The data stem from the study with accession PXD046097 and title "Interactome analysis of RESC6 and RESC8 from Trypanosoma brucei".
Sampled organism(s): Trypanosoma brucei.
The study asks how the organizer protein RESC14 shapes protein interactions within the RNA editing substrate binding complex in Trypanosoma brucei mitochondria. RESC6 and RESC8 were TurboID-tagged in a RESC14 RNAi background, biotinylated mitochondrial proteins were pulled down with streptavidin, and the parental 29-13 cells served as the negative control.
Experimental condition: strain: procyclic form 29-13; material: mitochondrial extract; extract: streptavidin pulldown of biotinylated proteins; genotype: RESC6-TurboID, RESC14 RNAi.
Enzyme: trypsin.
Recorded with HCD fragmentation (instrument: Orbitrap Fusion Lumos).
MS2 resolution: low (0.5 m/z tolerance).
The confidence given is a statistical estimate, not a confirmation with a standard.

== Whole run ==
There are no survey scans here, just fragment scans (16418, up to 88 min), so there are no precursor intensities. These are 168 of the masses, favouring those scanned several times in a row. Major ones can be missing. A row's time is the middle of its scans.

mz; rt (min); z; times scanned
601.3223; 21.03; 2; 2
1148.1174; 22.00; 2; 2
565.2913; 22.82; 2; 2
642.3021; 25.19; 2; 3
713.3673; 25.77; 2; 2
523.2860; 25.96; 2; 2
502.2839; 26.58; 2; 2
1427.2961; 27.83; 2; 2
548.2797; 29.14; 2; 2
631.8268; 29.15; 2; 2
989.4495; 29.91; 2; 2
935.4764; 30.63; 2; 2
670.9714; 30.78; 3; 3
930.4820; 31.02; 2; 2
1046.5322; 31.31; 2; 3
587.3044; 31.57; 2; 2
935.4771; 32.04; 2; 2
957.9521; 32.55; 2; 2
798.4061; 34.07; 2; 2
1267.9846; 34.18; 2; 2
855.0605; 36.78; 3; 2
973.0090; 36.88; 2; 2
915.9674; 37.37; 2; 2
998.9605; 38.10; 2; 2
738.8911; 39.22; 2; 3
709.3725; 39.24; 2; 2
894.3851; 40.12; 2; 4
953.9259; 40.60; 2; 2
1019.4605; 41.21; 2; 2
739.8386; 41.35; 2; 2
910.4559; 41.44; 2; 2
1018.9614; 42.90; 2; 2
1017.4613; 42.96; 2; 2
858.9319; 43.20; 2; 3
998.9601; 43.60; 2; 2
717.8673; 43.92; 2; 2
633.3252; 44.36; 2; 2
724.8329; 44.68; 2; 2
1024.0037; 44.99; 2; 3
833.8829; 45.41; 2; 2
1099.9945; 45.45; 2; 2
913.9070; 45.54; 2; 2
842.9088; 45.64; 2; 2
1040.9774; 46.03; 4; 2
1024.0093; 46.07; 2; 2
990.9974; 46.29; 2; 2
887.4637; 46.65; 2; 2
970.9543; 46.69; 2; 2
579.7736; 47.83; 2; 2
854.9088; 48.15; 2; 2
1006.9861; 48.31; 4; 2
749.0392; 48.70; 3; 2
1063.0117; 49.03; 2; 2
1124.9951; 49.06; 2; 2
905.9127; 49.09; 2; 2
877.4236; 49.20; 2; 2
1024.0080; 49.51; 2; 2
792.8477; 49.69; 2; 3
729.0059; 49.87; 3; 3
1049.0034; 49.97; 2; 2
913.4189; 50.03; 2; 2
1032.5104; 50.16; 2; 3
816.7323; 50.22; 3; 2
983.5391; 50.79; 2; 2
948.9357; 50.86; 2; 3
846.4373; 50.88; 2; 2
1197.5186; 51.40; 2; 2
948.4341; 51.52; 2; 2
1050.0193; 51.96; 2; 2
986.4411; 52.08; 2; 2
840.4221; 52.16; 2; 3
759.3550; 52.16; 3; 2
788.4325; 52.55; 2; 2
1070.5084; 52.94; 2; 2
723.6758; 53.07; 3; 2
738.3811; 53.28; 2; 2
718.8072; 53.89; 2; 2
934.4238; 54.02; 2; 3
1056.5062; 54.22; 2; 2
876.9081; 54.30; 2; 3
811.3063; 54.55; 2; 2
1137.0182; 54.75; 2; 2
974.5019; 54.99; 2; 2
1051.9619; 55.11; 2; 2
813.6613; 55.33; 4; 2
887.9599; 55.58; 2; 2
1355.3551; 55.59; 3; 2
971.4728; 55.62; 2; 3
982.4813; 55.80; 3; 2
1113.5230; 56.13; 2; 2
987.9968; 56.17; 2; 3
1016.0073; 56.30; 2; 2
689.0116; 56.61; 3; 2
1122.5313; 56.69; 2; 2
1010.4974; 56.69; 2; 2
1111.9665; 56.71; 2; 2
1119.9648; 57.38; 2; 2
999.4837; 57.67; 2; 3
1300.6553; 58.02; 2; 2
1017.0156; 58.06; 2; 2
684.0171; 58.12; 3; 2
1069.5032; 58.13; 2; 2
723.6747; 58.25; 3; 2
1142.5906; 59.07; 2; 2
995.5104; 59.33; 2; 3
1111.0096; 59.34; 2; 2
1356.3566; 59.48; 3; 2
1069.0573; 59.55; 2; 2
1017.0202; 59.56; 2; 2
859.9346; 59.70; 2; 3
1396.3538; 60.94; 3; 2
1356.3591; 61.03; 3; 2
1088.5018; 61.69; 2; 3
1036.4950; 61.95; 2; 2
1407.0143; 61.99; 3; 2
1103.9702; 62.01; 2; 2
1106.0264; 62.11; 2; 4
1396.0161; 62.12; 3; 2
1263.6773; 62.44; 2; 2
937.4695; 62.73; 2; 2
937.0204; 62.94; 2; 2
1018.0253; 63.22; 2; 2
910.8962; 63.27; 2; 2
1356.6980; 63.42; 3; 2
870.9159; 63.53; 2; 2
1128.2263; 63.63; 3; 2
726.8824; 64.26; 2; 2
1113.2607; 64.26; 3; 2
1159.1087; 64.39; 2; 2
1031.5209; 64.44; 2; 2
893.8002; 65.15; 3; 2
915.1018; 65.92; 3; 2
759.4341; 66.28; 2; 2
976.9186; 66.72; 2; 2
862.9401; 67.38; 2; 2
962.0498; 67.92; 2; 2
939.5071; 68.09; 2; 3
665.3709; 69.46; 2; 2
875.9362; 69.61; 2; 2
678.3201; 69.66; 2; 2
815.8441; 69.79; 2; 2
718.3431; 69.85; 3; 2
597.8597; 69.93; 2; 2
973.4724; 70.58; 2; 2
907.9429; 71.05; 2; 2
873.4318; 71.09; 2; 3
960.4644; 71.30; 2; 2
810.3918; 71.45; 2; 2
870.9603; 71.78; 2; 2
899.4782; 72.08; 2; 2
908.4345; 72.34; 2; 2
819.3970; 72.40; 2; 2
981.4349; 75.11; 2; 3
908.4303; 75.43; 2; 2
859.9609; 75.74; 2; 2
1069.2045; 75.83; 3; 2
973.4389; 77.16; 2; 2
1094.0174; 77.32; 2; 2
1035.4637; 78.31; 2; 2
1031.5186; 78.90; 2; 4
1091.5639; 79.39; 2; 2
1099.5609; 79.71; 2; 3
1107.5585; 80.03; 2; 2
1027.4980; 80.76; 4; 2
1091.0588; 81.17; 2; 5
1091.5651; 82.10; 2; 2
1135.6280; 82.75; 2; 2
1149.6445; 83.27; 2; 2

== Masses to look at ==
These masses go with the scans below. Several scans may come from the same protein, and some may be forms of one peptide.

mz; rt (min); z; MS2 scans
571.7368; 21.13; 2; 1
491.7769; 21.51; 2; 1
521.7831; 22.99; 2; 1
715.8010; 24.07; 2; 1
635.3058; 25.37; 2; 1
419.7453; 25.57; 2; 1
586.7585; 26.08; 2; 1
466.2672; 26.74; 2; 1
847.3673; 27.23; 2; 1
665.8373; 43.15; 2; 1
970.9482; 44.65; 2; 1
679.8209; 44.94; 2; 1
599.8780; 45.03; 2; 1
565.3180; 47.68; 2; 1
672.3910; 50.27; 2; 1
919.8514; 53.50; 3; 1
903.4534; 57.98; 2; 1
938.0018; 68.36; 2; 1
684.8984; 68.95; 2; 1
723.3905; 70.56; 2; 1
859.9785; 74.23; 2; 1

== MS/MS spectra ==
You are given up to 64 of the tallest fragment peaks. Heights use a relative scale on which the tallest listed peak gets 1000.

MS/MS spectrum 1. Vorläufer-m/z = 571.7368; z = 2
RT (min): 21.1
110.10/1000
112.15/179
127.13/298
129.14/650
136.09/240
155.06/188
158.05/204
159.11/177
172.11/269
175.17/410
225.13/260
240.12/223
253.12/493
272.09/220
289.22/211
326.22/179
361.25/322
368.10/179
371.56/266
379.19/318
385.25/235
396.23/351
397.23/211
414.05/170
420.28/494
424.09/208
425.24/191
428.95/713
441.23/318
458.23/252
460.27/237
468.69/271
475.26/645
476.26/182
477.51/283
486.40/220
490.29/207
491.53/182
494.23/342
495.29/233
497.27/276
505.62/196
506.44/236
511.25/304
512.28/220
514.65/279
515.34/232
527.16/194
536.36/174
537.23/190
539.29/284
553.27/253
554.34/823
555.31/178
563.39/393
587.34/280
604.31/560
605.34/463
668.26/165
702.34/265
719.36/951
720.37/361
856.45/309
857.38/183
Marked peaks: [(289.22, "y(2)"), (475.26, "y(3)"), (604.31, "y(4)"), (719.36, "y(5)"), (856.45, "y(6)"), (428.95, "y(6)++"), (486.40, "y(7)++"), (172.11, "b(2)"), (539.29, "b(5)"), (668.26, "b(6)"), (458.23, "y(3)-NH3"), (587.34, "y(4)-NH3"), (702.34, "y(5)-NH3"), (155.06, "b(2)-NH3"), (110.10, "H immonium"), (159.11, "W immonium"), (476.26, "y(3) iso1"), (720.37, "y(5) iso1"), (857.38, "y(6) iso1")]
Proposed sequence: GNDHDEWRN (near certain, 99%)
Protein: Uncharacterized protein (Tb09.211.3630, Q38DE6)

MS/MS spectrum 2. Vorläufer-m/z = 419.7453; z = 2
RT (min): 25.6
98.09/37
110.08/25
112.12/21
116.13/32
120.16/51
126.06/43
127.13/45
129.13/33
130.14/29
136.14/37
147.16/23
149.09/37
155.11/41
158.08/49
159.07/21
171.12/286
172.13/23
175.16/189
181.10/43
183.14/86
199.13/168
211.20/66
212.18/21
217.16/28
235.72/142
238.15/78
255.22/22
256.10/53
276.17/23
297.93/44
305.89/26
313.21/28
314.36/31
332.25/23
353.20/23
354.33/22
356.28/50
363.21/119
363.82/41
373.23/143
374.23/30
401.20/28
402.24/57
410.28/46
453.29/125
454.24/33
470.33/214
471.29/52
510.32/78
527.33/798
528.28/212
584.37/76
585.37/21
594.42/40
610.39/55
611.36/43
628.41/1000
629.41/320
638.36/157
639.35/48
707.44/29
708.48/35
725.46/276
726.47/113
Marked peaks: [(175.16, "y(1)"), (276.17, "y(2)"), (373.23, "y(3)"), (470.33, "y(4)"), (235.72, "y(4)++"), (527.33, "y(5)"), (628.41, "y(6)"), (725.46, "y(7)"), (363.21, "y(7)++"), (211.20, "b(2)"), (356.28, "y(3)-NH3"), (453.29, "y(4)-NH3"), (510.32, "y(5)-NH3"), (610.39, "y(6)-H2O"), (707.44, "y(7)-H2O"), (183.14, "a(2)"), (374.23, "y(3) iso1"), (454.24, "y(4)-NH3 iso1"), (471.29, "y(4) iso1"), (528.28, "y(5) iso1"), (629.41, "y(6) iso1"), (726.47, "y(7) iso1")]
Proposed sequence: IPTGPPTR (near certain, 99%)
Protein: Uncharacterized protein (Tb09.160.1790, Q38FL2)

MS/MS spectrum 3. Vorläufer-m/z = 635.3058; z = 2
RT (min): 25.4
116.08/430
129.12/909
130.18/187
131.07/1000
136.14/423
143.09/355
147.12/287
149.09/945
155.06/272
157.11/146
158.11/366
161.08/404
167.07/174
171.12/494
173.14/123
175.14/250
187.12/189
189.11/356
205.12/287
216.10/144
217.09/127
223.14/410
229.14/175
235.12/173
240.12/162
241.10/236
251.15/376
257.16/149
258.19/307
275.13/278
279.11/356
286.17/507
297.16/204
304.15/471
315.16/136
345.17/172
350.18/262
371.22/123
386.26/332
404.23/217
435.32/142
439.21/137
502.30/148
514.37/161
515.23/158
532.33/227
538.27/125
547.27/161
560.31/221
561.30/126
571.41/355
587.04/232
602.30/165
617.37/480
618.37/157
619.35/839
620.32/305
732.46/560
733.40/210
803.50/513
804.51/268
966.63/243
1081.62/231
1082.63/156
Marked peaks: [(147.12, "y(1)"), (275.13, "y(2)"), (404.23, "y(3)"), (532.33, "y(4)"), (619.35, "y(5)"), (732.46, "y(6)"), (803.50, "y(7)"), (966.63, "y(8)"), (1081.62, "y(9)"), (189.11, "b(2)"), (304.15, "b(3)"), (538.27, "b(5)"), (129.12, "y(1)-H2O"), (257.16, "y(2)-H2O"), (514.37, "y(4)-H2O"), (602.30, "y(5)-NH3"), (171.12, "b(2)-H2O"), (286.17, "b(3)-H2O"), (161.08, "a(2)"), (439.21, "a(4)"), (136.14, "Y immonium"), (620.32, "y(5) iso1"), (733.40, "y(6) iso1"), (804.51, "y(7) iso1"), (1082.63, "y(9) iso1")]
Proposed sequence: STDYAISQEQK (near certain, 99%)
Protein: Paraflagellar rod component (Tb10.6k15.0810, Q38A18)

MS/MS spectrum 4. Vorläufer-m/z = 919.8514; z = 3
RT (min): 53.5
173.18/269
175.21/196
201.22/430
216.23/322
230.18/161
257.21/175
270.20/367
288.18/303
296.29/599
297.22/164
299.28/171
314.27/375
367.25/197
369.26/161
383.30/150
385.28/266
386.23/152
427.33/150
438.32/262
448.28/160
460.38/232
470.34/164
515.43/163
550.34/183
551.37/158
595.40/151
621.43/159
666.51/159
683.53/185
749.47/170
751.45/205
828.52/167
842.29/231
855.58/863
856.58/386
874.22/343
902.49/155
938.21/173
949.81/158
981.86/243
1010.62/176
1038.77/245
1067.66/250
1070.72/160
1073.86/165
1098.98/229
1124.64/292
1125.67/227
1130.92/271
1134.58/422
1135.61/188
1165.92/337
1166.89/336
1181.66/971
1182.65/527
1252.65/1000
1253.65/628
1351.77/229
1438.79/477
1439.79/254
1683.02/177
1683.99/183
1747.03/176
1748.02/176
Marked peaks: [(175.21, "y(1)"), (751.45, "y(7)"), (460.38, "y(9)++"), (1134.58, "y(11)"), (1747.03, "y(17)"), (874.22, "y(17)++"), (938.21, "y(18)++"), (981.86, "y(19)++"), (1073.86, "y(21)++"), (1130.92, "y(22)++"), (1165.92, "y(23)++"), (201.22, "b(2)"), (314.27, "b(3)"), (427.33, "b(4)"), (683.53, "b(7)"), (902.49, "y(9)-NH3"), (296.29, "b(3)-H2O"), (595.40, "b(6)-NH3"), (666.51, "b(7)-NH3"), (173.18, "a(2)"), (470.34, "a(5)"), (855.58, "a(9) or b(17)++"), (1135.61, "y(11) iso1"), (1748.02, "y(17) iso1")]
Proposed sequence: LSLLANALSKPTLTSLSKPAGDM(ox)VASR (near certain, 99%)
Protein: a variant or close relative of Gim5B protein (Tb09.211.2740, Q38DN0)

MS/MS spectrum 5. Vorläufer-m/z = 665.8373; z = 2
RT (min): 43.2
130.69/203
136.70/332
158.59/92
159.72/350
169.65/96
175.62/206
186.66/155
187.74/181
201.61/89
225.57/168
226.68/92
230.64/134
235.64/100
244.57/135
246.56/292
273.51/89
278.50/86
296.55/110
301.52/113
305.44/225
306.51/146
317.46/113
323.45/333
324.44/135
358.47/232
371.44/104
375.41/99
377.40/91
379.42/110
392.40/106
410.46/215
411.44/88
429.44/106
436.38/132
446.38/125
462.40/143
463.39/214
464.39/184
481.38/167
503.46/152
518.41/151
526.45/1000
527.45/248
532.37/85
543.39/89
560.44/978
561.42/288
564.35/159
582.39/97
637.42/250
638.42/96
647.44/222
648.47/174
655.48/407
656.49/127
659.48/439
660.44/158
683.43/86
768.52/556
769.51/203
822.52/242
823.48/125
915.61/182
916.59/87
Marked peaks: [(358.47, "y(4)"), (429.44, "y(5)"), (526.45, "y(6)"), (655.48, "y(7)"), (768.52, "y(8)"), (915.61, "y(9)"), (637.42, "y(7)-H2O"), (527.45, "y(6) iso1"), (656.49, "y(7) iso1"), (769.51, "y(8) iso1"), (916.59, "y(9) iso1")]
Proposed sequence: VSDNFLEPAGGPK (near certain, 99%)
Protein: Uncharacterized protein (Tb09.160.1790, Q38FL2)

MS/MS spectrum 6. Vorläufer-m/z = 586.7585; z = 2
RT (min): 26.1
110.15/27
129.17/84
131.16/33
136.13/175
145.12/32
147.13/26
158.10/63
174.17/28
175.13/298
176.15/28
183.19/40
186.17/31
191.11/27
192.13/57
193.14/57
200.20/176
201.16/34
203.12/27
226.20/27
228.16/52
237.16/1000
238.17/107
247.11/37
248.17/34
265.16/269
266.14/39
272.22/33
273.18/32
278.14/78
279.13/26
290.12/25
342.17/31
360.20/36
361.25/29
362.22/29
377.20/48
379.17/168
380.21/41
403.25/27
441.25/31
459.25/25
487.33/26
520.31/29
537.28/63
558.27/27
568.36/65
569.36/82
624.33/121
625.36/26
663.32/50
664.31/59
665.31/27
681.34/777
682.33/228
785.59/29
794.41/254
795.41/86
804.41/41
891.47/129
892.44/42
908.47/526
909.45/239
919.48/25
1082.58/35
Marked peaks: [(175.13, "y(1)"), (290.12, "y(2)"), (377.20, "y(3)"), (537.28, "y(4)"), (624.33, "y(5)"), (681.34, "y(6)"), (794.41, "y(7)"), (908.47, "y(8)"), (265.16, "b(2)"), (379.17, "b(3)"), (158.10, "y(1)-NH3"), (272.22, "y(2)-H2O"), (360.20, "y(3)-NH3"), (520.31, "y(4)-NH3"), (663.32, "y(6)-H2O"), (664.31, "y(6)-NH3"), (891.47, "y(8)-NH3"), (247.11, "b(2)-H2O"), (362.22, "b(3)-NH3"), (237.16, "a(2)"), (136.13, "Y immonium"), (380.21, "b(3) iso1"), (625.36, "y(5) iso1"), (665.31, "y(6)-NH3 iso1"), (682.33, "y(6) iso1"), (795.41, "y(7) iso1"), (892.44, "y(8)-NH3 iso1"), (909.45, "y(8) iso1")]
Proposed sequence: TYNIGSC(cam)SDR (near certain, 99%)
Protein: Uncharacterized protein (Tb09.160.1790, Q38FL2)

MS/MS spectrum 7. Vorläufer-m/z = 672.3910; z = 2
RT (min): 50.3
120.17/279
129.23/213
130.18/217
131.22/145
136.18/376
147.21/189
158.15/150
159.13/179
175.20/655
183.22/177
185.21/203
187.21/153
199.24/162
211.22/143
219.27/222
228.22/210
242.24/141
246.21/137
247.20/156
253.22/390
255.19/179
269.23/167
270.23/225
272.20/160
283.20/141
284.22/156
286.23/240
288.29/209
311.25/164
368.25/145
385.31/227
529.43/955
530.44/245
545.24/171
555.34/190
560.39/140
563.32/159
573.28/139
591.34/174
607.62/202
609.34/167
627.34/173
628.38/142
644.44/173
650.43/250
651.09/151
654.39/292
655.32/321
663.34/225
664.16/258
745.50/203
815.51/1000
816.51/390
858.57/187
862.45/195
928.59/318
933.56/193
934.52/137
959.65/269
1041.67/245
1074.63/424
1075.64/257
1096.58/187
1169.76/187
Marked peaks: [(175.20, "y(1)"), (529.43, "y(4)"), (644.44, "y(5)"), (745.50, "y(6)"), (858.57, "y(7)"), (959.65, "y(8)"), (1074.63, "y(9)"), (270.23, "b(2)"), (385.31, "b(3)"), (815.51, "b(7)"), (928.59, "b(8)"), (1041.67, "b(9)"), (1169.76, "b(10)"), (158.15, "y(1)-NH3"), (286.23, "y(2)-NH3"), (253.22, "b(2)-NH3"), (368.25, "b(3)-NH3"), (242.24, "a(2)"), (663.34, "prec-H2O++"), (530.44, "y(4) iso1"), (816.51, "b(7) iso1"), (1075.64, "y(9) iso1")]
Proposed sequence: LRDTLTDLLQR (near certain, 99%)
Protein: Uncharacterized protein (Tb10.61.0680, Q387U8)

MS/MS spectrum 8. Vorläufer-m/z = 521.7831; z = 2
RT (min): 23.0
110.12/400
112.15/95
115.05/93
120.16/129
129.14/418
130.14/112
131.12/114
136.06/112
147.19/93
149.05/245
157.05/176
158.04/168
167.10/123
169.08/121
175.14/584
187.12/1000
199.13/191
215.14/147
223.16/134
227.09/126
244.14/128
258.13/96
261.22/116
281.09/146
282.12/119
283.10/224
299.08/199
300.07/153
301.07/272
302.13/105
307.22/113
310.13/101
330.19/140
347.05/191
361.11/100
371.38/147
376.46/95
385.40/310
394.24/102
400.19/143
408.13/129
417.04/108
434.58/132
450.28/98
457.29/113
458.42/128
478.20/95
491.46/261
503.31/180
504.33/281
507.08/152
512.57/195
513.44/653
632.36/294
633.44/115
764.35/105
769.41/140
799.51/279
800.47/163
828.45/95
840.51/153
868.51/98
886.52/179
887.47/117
Marked peaks: [(175.14, "y(1)"), (799.51, "y(7)"), (886.52, "y(8)"), (244.14, "b(2)"), (632.36, "b(6)"), (769.41, "b(7)"), (385.40, "b(7)++"), (868.51, "b(8)"), (394.24, "y(3)-NH3"), (227.09, "b(2)-NH3"), (129.14, "a(1)"), (110.12, "H immonium"), (120.16, "F immonium"), (633.44, "b(6) iso1"), (800.47, "y(7) iso1"), (887.47, "y(8) iso1")]
Proposed sequence: RSPGSFHVR (near certain, 99%)
Protein: Uncharacterized protein (Tb09.211.3630, Q38DE6)

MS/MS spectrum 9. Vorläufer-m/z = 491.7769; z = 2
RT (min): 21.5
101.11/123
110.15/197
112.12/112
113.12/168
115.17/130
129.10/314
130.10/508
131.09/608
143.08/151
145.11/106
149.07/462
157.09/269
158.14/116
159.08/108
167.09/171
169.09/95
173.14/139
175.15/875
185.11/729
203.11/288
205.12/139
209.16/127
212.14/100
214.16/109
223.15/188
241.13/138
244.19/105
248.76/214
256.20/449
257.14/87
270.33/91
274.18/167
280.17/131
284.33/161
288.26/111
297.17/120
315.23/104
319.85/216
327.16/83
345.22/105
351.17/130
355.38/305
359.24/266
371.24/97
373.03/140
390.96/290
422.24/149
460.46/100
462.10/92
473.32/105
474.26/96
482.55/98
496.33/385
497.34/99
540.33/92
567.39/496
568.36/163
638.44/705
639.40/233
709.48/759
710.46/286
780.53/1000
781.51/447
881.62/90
Marked peaks: [(288.26, "y(2)"), (359.24, "y(3)"), (496.33, "y(4)"), (567.39, "y(5)"), (284.33, "y(5)++"), (638.44, "y(6)"), (319.85, "y(6)++"), (709.48, "y(7)"), (355.38, "y(7)++"), (780.53, "y(8)"), (390.96, "y(8)++"), (881.62, "y(9)"), (203.11, "b(2)"), (274.18, "b(3)"), (345.22, "b(4)"), (185.11, "b(2)-H2O"), (256.20, "b(3)-H2O"), (327.16, "b(4)-H2O"), (175.15, "y(1) or a(2)"), (110.15, "H immonium"), (497.34, "y(4) iso1"), (568.36, "y(5) iso1"), (639.40, "y(6) iso1"), (710.46, "y(7) iso1"), (781.51, "y(8) iso1")]
Proposed sequence: TTAAAAHALR (near certain, 99%)
Protein: Uncharacterized protein (Tb10.61.0680, Q387U8)

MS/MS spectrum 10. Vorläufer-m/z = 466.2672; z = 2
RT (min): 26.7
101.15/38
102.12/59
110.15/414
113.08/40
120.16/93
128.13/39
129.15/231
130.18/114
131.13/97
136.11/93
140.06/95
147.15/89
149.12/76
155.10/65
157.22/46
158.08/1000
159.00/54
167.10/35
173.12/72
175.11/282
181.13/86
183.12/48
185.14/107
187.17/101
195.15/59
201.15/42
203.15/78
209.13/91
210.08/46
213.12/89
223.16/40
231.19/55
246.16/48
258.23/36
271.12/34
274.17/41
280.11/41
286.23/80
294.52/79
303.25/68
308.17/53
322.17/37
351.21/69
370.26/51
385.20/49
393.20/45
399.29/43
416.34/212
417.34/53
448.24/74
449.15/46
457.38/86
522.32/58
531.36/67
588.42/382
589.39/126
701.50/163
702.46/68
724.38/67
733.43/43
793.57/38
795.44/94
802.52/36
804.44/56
Marked peaks: [(175.11, "y(1)"), (303.25, "y(2)"), (416.34, "y(3)"), (531.36, "y(4)"), (588.42, "y(5)"), (701.50, "y(6)"), (802.52, "y(7)"), (231.19, "b(2)"), (157.22, "y(1)-H2O"), (158.08, "y(1)-NH3"), (399.29, "y(3)-NH3"), (213.12, "b(2)-H2O"), (102.12, "a(1)"), (203.15, "a(2)"), (457.38, "prec-H2O++"), (417.34, "y(3) iso1"), (589.39, "y(5) iso1"), (702.46, "y(6) iso1")]
Proposed sequence: ETLGDLKR (near certain, 99%)
Protein: Uncharacterized protein (Tb10.61.0680, Q387U8)

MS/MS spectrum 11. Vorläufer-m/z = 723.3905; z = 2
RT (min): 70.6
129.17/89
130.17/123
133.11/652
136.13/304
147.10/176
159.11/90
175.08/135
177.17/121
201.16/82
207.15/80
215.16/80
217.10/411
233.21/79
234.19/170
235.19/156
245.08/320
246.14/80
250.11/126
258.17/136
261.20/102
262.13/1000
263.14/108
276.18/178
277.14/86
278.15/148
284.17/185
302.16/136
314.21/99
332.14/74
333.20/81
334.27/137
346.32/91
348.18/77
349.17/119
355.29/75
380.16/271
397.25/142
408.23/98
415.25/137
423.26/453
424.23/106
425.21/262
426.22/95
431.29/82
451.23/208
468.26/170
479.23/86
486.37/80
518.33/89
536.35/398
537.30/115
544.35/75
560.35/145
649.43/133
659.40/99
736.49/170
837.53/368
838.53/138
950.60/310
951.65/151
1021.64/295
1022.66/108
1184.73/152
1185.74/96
Marked peaks: [(147.10, "y(1)"), (276.18, "y(2)"), (423.26, "y(3)"), (536.35, "y(4)"), (649.43, "y(5)"), (736.49, "y(6)"), (837.53, "y(7)"), (950.60, "y(8)"), (1021.64, "y(9)"), (1184.73, "y(10)"), (262.13, "b(2)"), (425.21, "b(3)"), (129.17, "y(1)-H2O"), (130.17, "y(1)-NH3"), (258.17, "y(2)-H2O"), (518.33, "y(4)-H2O"), (245.08, "b(2)-NH3"), (408.23, "b(3)-NH3"), (479.23, "b(4)-NH3"), (234.19, "a(2)"), (397.25, "a(3)"), (468.26, "a(4)"), (136.13, "Y immonium"), (424.23, "y(3) iso1"), (426.22, "b(3) iso1"), (537.30, "y(4) iso1"), (838.53, "y(7) iso1"), (951.65, "y(8) iso1"), (1022.66, "y(9) iso1"), (1185.74, "y(10) iso1")]
Proposed sequence: FNYALTSILFEK (near certain, 99%)
Protein: Paraflagellar rod component (Tb10.6k15.0810, Q38A18)

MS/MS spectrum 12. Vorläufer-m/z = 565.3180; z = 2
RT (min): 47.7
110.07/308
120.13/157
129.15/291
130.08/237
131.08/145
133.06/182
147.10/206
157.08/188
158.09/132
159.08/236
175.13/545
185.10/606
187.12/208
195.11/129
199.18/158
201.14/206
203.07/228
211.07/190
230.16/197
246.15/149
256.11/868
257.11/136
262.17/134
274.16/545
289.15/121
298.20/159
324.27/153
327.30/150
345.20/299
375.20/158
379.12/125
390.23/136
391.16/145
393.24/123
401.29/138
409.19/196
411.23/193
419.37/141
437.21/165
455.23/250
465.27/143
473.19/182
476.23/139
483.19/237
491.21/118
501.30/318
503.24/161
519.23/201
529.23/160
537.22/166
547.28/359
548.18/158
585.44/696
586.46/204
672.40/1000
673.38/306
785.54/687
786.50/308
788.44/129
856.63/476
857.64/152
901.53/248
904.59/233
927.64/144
Marked peaks: [(262.17, "y(2)"), (375.20, "y(3)"), (585.44, "y(5)"), (672.40, "y(6)"), (785.54, "y(7)"), (856.63, "y(8)"), (927.64, "y(9)"), (203.07, "b(2)"), (274.16, "b(3)"), (345.20, "b(4)"), (185.10, "b(2)-H2O"), (256.11, "b(3)-H2O"), (246.15, "a(3)"), (175.13, "y(1) or a(2)"), (586.46, "y(5) iso1"), (673.38, "y(6) iso1"), (786.50, "y(7) iso1"), (857.64, "y(8) iso1")]
Proposed sequence: DSAALSPLISR (near certain, 99%)
Protein: Uncharacterized protein (Tb11.47.0009, Q387B2)

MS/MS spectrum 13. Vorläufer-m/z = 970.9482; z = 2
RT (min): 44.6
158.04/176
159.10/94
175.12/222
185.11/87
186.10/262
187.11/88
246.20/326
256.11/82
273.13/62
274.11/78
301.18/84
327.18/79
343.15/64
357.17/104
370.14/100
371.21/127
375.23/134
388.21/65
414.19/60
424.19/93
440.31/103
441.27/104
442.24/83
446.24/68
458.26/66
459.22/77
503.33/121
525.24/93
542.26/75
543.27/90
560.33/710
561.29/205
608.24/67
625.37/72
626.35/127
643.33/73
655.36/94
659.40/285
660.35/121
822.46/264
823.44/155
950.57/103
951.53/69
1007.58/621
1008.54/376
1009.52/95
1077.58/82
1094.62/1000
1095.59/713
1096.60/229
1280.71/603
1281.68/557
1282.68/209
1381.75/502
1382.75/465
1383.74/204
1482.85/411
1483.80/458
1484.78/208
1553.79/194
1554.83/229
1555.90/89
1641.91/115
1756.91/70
Marked peaks: -
Proposed sequence: unidentified

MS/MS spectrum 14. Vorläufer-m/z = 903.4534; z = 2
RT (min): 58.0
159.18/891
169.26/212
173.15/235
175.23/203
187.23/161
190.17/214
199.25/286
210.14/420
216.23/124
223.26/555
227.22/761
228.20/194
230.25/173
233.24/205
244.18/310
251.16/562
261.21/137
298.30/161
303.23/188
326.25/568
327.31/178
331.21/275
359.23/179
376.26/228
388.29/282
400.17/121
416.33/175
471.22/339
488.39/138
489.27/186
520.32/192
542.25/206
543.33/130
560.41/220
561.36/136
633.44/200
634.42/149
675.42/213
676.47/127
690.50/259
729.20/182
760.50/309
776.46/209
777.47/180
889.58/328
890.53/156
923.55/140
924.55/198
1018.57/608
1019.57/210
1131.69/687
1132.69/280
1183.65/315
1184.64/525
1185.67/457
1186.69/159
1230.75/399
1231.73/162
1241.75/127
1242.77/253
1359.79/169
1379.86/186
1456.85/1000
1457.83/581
Marked peaks: [(175.23, "y(1)"), (303.23, "y(2)"), (560.41, "y(4)"), (760.50, "y(6)"), (889.58, "y(7)"), (1018.57, "y(8)"), (1131.69, "y(9)"), (1230.75, "y(10)"), (1359.79, "y(11)"), (1456.85, "y(12)"), (729.20, "y(12)++"), (251.16, "b(2)"), (675.42, "b(6)"), (233.24, "b(2)-H2O"), (223.26, "a(2)"), (890.53, "y(7) iso1"), (1019.57, "y(8) iso1"), (1132.69, "y(9) iso1"), (1231.73, "y(10) iso1"), (1457.83, "y(12) iso1")]
Proposed sequence: SYVPEVIEESLQEQR (near certain, 99%)
Protein: Uncharacterized protein (Tb09.211.3700, Q38DD9)

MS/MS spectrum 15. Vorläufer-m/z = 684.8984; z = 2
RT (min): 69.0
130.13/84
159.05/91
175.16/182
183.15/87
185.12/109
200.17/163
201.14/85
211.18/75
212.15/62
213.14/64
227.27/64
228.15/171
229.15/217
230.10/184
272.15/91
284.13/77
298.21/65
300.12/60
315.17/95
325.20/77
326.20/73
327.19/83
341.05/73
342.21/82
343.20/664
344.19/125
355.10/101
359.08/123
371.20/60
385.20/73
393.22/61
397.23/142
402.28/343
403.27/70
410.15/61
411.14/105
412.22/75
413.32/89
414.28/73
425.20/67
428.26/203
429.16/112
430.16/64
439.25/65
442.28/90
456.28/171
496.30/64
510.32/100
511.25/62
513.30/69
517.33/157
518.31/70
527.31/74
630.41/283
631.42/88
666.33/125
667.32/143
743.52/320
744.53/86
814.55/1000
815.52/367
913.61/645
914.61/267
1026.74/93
Marked peaks: [(175.16, "y(1)"), (428.26, "y(6)++"), (527.31, "y(8)++"), (315.17, "b(3)"), (513.30, "b(5)"), (442.28, "y(3)-NH3"), (183.15, "b(2)-H2O"), (298.21, "b(3)-NH3"), (397.23, "b(4)-NH3"), (496.30, "b(5)-NH3"), (159.05, "W immonium")]
Proposed sequence: TVNVVPLWQRR selected as M+1 (long shot, 25%); LSETHVFVLVPK (long shot, 5%); anything else (likely, 70%)

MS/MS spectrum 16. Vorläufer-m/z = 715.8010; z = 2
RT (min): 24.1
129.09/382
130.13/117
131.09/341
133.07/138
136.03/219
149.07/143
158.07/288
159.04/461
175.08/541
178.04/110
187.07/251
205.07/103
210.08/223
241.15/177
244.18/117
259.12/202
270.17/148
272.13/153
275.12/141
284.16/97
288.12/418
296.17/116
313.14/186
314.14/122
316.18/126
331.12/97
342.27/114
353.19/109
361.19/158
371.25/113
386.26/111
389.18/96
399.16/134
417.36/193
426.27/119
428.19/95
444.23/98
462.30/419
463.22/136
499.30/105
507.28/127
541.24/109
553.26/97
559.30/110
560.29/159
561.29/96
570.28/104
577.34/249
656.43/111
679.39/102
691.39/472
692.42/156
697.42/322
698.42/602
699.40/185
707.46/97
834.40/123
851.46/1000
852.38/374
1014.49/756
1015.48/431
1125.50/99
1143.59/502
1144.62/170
Marked peaks: [(175.08, "y(1)"), (361.19, "y(3)"), (462.30, "y(4)"), (577.34, "y(5)"), (691.39, "y(6)"), (851.46, "y(7)"), (426.27, "y(7)++"), (1014.49, "y(8)"), (1143.59, "y(9)"), (159.04, "b(2)"), (288.12, "b(3)"), (559.30, "y(5)-H2O"), (560.29, "y(5)-NH3"), (834.40, "y(7)-NH3"), (1125.50, "y(9)-H2O"), (270.17, "b(3)-H2O"), (399.16, "b(4)-H2O"), (131.09, "a(2)"), (389.18, "a(4)"), (136.03, "Y immonium"), (463.22, "y(4) iso1"), (692.42, "y(6) iso1"), (852.38, "y(7) iso1"), (1015.48, "y(8) iso1"), (1144.62, "y(9) iso1")]
Proposed sequence: TGEEYC(cam)NDTSVR (near certain, 99%)
Protein: Paraflagellar rod component (Tb10.6k15.0810, Q38A18)

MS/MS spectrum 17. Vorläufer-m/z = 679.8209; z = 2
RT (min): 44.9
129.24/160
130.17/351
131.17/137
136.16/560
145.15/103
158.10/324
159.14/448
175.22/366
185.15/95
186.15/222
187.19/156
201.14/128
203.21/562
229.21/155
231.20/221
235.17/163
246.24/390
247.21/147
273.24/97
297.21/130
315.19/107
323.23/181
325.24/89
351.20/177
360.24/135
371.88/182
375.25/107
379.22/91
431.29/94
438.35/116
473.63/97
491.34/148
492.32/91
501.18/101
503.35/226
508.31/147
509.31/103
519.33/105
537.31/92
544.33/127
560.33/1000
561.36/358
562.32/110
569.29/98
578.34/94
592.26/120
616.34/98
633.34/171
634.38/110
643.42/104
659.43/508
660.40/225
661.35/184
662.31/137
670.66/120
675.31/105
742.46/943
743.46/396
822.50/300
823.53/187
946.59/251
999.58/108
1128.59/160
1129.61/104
Marked peaks: [(175.22, "y(1)"), (508.31, "y(3)"), (742.46, "y(5)"), (371.88, "y(5)++"), (999.58, "y(8)"), (1128.59, "y(9)"), (231.20, "b(2)"), (360.24, "b(3)"), (431.29, "b(4)"), (203.21, "a(2)"), (491.34, "y(3)-NH3 or y(8)-H2O++"), (159.14, "W immonium"), (743.46, "y(5) iso1"), (1129.61, "y(9) iso1")]
Proposed sequence: MVEAADPHWFR (near certain, 99%)
Protein: Uncharacterized protein (Tb09.211.3630, Q38DE6)

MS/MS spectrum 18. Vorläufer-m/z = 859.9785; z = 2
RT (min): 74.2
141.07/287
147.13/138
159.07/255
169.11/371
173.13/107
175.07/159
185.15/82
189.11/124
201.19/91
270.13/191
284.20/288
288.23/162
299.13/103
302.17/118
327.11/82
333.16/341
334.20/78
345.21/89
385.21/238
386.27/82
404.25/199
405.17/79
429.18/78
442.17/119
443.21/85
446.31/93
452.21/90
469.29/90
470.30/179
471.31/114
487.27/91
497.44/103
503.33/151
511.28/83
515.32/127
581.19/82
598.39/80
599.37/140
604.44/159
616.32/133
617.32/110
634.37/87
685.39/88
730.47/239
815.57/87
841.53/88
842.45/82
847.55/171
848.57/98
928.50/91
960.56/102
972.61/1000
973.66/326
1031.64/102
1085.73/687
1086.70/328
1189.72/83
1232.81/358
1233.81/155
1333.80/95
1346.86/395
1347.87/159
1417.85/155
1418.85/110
Marked peaks: [(175.07, "y(1)"), (288.23, "y(2)"), (515.32, "y(4)"), (730.47, "y(6)"), (972.61, "y(8)"), (1085.73, "y(9)"), (1232.81, "y(10)"), (1346.86, "y(11)"), (1417.85, "y(12)"), (189.11, "b(2)"), (302.17, "b(3)"), (487.27, "b(5)"), (634.37, "b(6)"), (497.44, "y(4)-H2O"), (598.39, "y(5)-H2O"), (599.37, "y(5)-NH3"), (841.53, "y(7)-H2O"), (284.20, "b(3)-H2O"), (469.29, "b(5)-H2O"), (470.30, "b(5)-NH3"), (345.21, "a(4)"), (616.32, "b(6)-H2O or y(5)"), (973.66, "y(8) iso1"), (1086.70, "y(9) iso1"), (1233.81, "y(10) iso1"), (1347.87, "y(11) iso1"), (1418.85, "y(12) iso1")]
Proposed sequence: TSLANFIIENTQVLR (near certain, 99%)
Protein: Uncharacterized protein (Tb11.47.0009, Q387B2)

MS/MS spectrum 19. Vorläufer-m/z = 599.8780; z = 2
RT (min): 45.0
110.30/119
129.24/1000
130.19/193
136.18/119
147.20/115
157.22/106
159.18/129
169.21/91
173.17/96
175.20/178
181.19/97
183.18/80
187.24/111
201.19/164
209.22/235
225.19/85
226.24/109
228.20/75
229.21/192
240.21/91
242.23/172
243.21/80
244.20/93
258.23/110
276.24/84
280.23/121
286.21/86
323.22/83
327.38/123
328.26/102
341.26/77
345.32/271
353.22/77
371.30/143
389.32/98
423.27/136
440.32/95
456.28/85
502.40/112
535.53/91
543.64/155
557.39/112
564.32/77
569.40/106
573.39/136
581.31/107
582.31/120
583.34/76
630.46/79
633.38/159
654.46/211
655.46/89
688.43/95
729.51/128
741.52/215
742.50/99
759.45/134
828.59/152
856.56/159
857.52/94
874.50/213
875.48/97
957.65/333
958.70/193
Marked peaks: [(147.20, "y(1)"), (276.24, "y(2)"), (389.32, "y(3)"), (502.40, "y(4)"), (630.46, "y(5)"), (729.51, "y(6)"), (828.59, "y(7)"), (957.65, "y(8)"), (242.23, "b(2)"), (371.30, "b(3)"), (569.40, "b(5)"), (129.24, "y(1)-H2O"), (258.23, "y(2)-H2O"), (225.19, "b(2)-NH3"), (353.22, "b(3)-H2O"), (958.70, "y(8) iso1")]
Proposed sequence: LKEVVQLLEK (near certain, 99%)
Protein: Uncharacterized protein (Tb09.211.3700, Q38DD9)

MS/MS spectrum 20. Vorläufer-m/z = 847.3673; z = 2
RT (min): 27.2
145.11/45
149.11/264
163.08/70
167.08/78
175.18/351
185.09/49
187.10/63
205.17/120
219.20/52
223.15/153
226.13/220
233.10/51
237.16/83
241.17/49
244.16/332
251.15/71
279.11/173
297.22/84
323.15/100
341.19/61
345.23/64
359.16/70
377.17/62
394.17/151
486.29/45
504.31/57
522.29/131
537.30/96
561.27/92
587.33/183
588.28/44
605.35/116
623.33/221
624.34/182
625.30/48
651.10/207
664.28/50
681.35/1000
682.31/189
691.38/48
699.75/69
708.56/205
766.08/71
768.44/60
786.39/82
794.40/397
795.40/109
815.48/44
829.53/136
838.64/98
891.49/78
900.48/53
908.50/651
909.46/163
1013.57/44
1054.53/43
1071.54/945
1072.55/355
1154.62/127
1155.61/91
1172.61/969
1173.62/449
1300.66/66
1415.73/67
Relative to scan 6, the neutral mass is about 521.22 Da heavier. Recurring here: scan 6's y(1), y(4), y(5), y(6), y(7) and y(8). Moved by the same mass: that scan's b(2) to 786.39 (b(6) here), b(3) to 900.48 (b(7) here).
Marked peaks: [(175.18, "y(1)"), (537.30, "y(4)"), (624.34, "y(5)"), (681.35, "y(6)"), (794.40, "y(7)"), (908.50, "y(8)"), (1071.54, "y(9)"), (1172.61, "y(10)"), (651.10, "y(11)++"), (1415.73, "y(12)"), (708.56, "y(12)++"), (766.08, "y(13)++"), (279.11, "b(2)"), (394.17, "b(3)"), (522.29, "b(4)"), (623.33, "b(5)"), (786.39, "b(6)"), (900.48, "b(7)"), (1013.57, "b(8)"), (359.16, "y(3)-H2O"), (664.28, "y(6)-NH3"), (891.49, "y(8)-NH3"), (1054.53, "y(9)-NH3"), (1154.62, "y(10)-H2O"), (504.31, "b(4)-H2O"), (605.35, "b(5)-H2O"), (768.44, "b(6)-H2O"), (251.15, "a(2)"), (838.64, "prec-H2O++"), (625.30, "y(5) iso1"), (682.31, "y(6) iso1"), (795.40, "y(7) iso1"), (909.46, "y(8) iso1"), (1072.55, "y(9) iso1"), (1155.61, "y(10)-H2O iso1"), (1173.62, "y(10) iso1")]
Proposed sequence: YDDKTYNIGSC(cam)SDR (near certain, 99%)
Protein: Uncharacterized protein (Tb09.160.1790, Q38FL2)

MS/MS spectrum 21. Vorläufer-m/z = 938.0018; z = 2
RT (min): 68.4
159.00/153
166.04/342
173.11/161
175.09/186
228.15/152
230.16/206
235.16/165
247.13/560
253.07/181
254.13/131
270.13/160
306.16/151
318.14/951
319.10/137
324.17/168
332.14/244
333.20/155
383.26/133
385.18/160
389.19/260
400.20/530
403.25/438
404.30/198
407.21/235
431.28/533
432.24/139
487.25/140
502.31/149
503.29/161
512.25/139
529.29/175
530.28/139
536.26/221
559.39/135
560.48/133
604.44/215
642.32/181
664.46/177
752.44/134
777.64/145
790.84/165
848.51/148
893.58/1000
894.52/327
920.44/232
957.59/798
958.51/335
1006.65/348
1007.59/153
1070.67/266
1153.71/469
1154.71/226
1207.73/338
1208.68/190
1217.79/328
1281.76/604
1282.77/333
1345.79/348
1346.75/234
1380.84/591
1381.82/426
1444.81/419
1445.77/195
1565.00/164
Marked peaks: [(175.09, "y(1)"), (400.20, "y(4)"), (529.29, "y(5)"), (642.32, "y(6)"), (957.59, "y(9)"), (1070.67, "y(10)"), (1217.79, "y(11)"), (1345.79, "y(12)"), (1444.81, "y(13)"), (247.13, "b(2)"), (318.14, "b(3)"), (431.28, "b(4)"), (228.15, "y(2)-H2O"), (383.26, "y(4)-NH3"), (403.25, "a(4)"), (502.31, "a(5)"), (512.25, "b(5)-H2O or y(5)-NH3"), (432.24, "b(4) iso1"), (958.51, "y(9) iso1"), (1445.77, "y(13) iso1")]
Proposed sequence: VM(ox)AIVQFLPM(ox)ALEGPAR (near certain, 99%)
Protein: Gim5B protein (Tb09.211.2740, Q38DN0)

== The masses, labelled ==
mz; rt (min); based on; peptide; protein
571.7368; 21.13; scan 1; GNDHDEWRN; Uncharacterized protein (Q38DE6)
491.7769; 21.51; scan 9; TTAAAAHALR; Uncharacterized protein (Q387U8)
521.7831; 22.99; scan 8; RSPGSFHVR; Uncharacterized protein (Q38DE6)
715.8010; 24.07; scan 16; TGEEYC(cam)NDTSVR; Paraflagellar rod component (Q38A18)
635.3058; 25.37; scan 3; STDYAISQEQK; Paraflagellar rod component (Q38A18)
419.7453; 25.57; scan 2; IPTGPPTR; Uncharacterized protein (Q38FL2)
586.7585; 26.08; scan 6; TYNIGSC(cam)SDR; Uncharacterized protein (Q38FL2)
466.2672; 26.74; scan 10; ETLGDLKR; Uncharacterized protein (Q387U8)
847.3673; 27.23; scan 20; YDDKTYNIGSC(cam)SDR; Uncharacterized protein (Q38FL2)
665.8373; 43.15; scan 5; VSDNFLEPAGGPK; Uncharacterized protein (Q38FL2)
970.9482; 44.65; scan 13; unknown; -
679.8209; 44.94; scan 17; MVEAADPHWFR; Uncharacterized protein (Q38DE6)
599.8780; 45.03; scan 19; LKEVVQLLEK; Uncharacterized protein (Q38DD9)
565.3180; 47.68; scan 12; DSAALSPLISR; Uncharacterized protein (Q387B2)
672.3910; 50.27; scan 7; LRDTLTDLLQR; Uncharacterized protein (Q387U8)
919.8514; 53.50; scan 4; LSLLANALSKPTLTSLSKPAGDM(ox)VASR; a variant or close relative of Gim5B protein (Q38DN0)
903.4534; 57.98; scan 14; SYVPEVIEESLQEQR; Uncharacterized protein (Q38DD9)
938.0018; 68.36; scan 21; VM(ox)AIVQFLPM(ox)ALEGPAR; Gim5B protein (Q38DN0)
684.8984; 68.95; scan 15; TVNVVPLWQRR selected as M+1 (only a guess); -
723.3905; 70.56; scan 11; FNYALTSILFEK; Paraflagellar rod component (Q38A18)
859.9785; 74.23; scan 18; TSLANFIIENTQVLR; Uncharacterized protein (Q387B2)

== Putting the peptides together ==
- Scans 1, 8 and 17: 3 peptides of Uncharacterized protein (Tb09.211.3630, Q38DE6). These scans cover residues 116-135 and 263-271 of its 271 residues.
- Scans 2, 5, 6 and 20: 4 peptides of Uncharacterized protein (Tb09.160.1790, Q38FL2). These scans cover residues 20-27, 192-204 and 426-439 of its 566 residues.
- Scans 3, 11 and 16: 3 peptides of Paraflagellar rod component (Tb10.6k15.0810, Q38A18). These scans cover residues 470-481, 573-584 and 1053-1063 of its 1082 residues.
- Scans 4 and 21: 2 peptides of Gim5B protein (Tb09.211.2740, Q38DN0) or of its close relatives.
- Scans 7, 9 and 10: 3 peptides of Uncharacterized protein (Tb10.61.0680, Q387U8). These scans cover residues 137-146, 639-646 and 752-762 of its 779 residues.
- Scans 12 and 18: 2 peptides of Uncharacterized protein (Tb11.47.0009, Q387B2). These scans cover residues 134-144 and 246-260 of its 845 residues.
- Scans 14 and 19: 2 peptides of Uncharacterized protein (Tb09.211.3700, Q38DD9). These scans cover residues 40-54 and 298-307 of its 343 residues.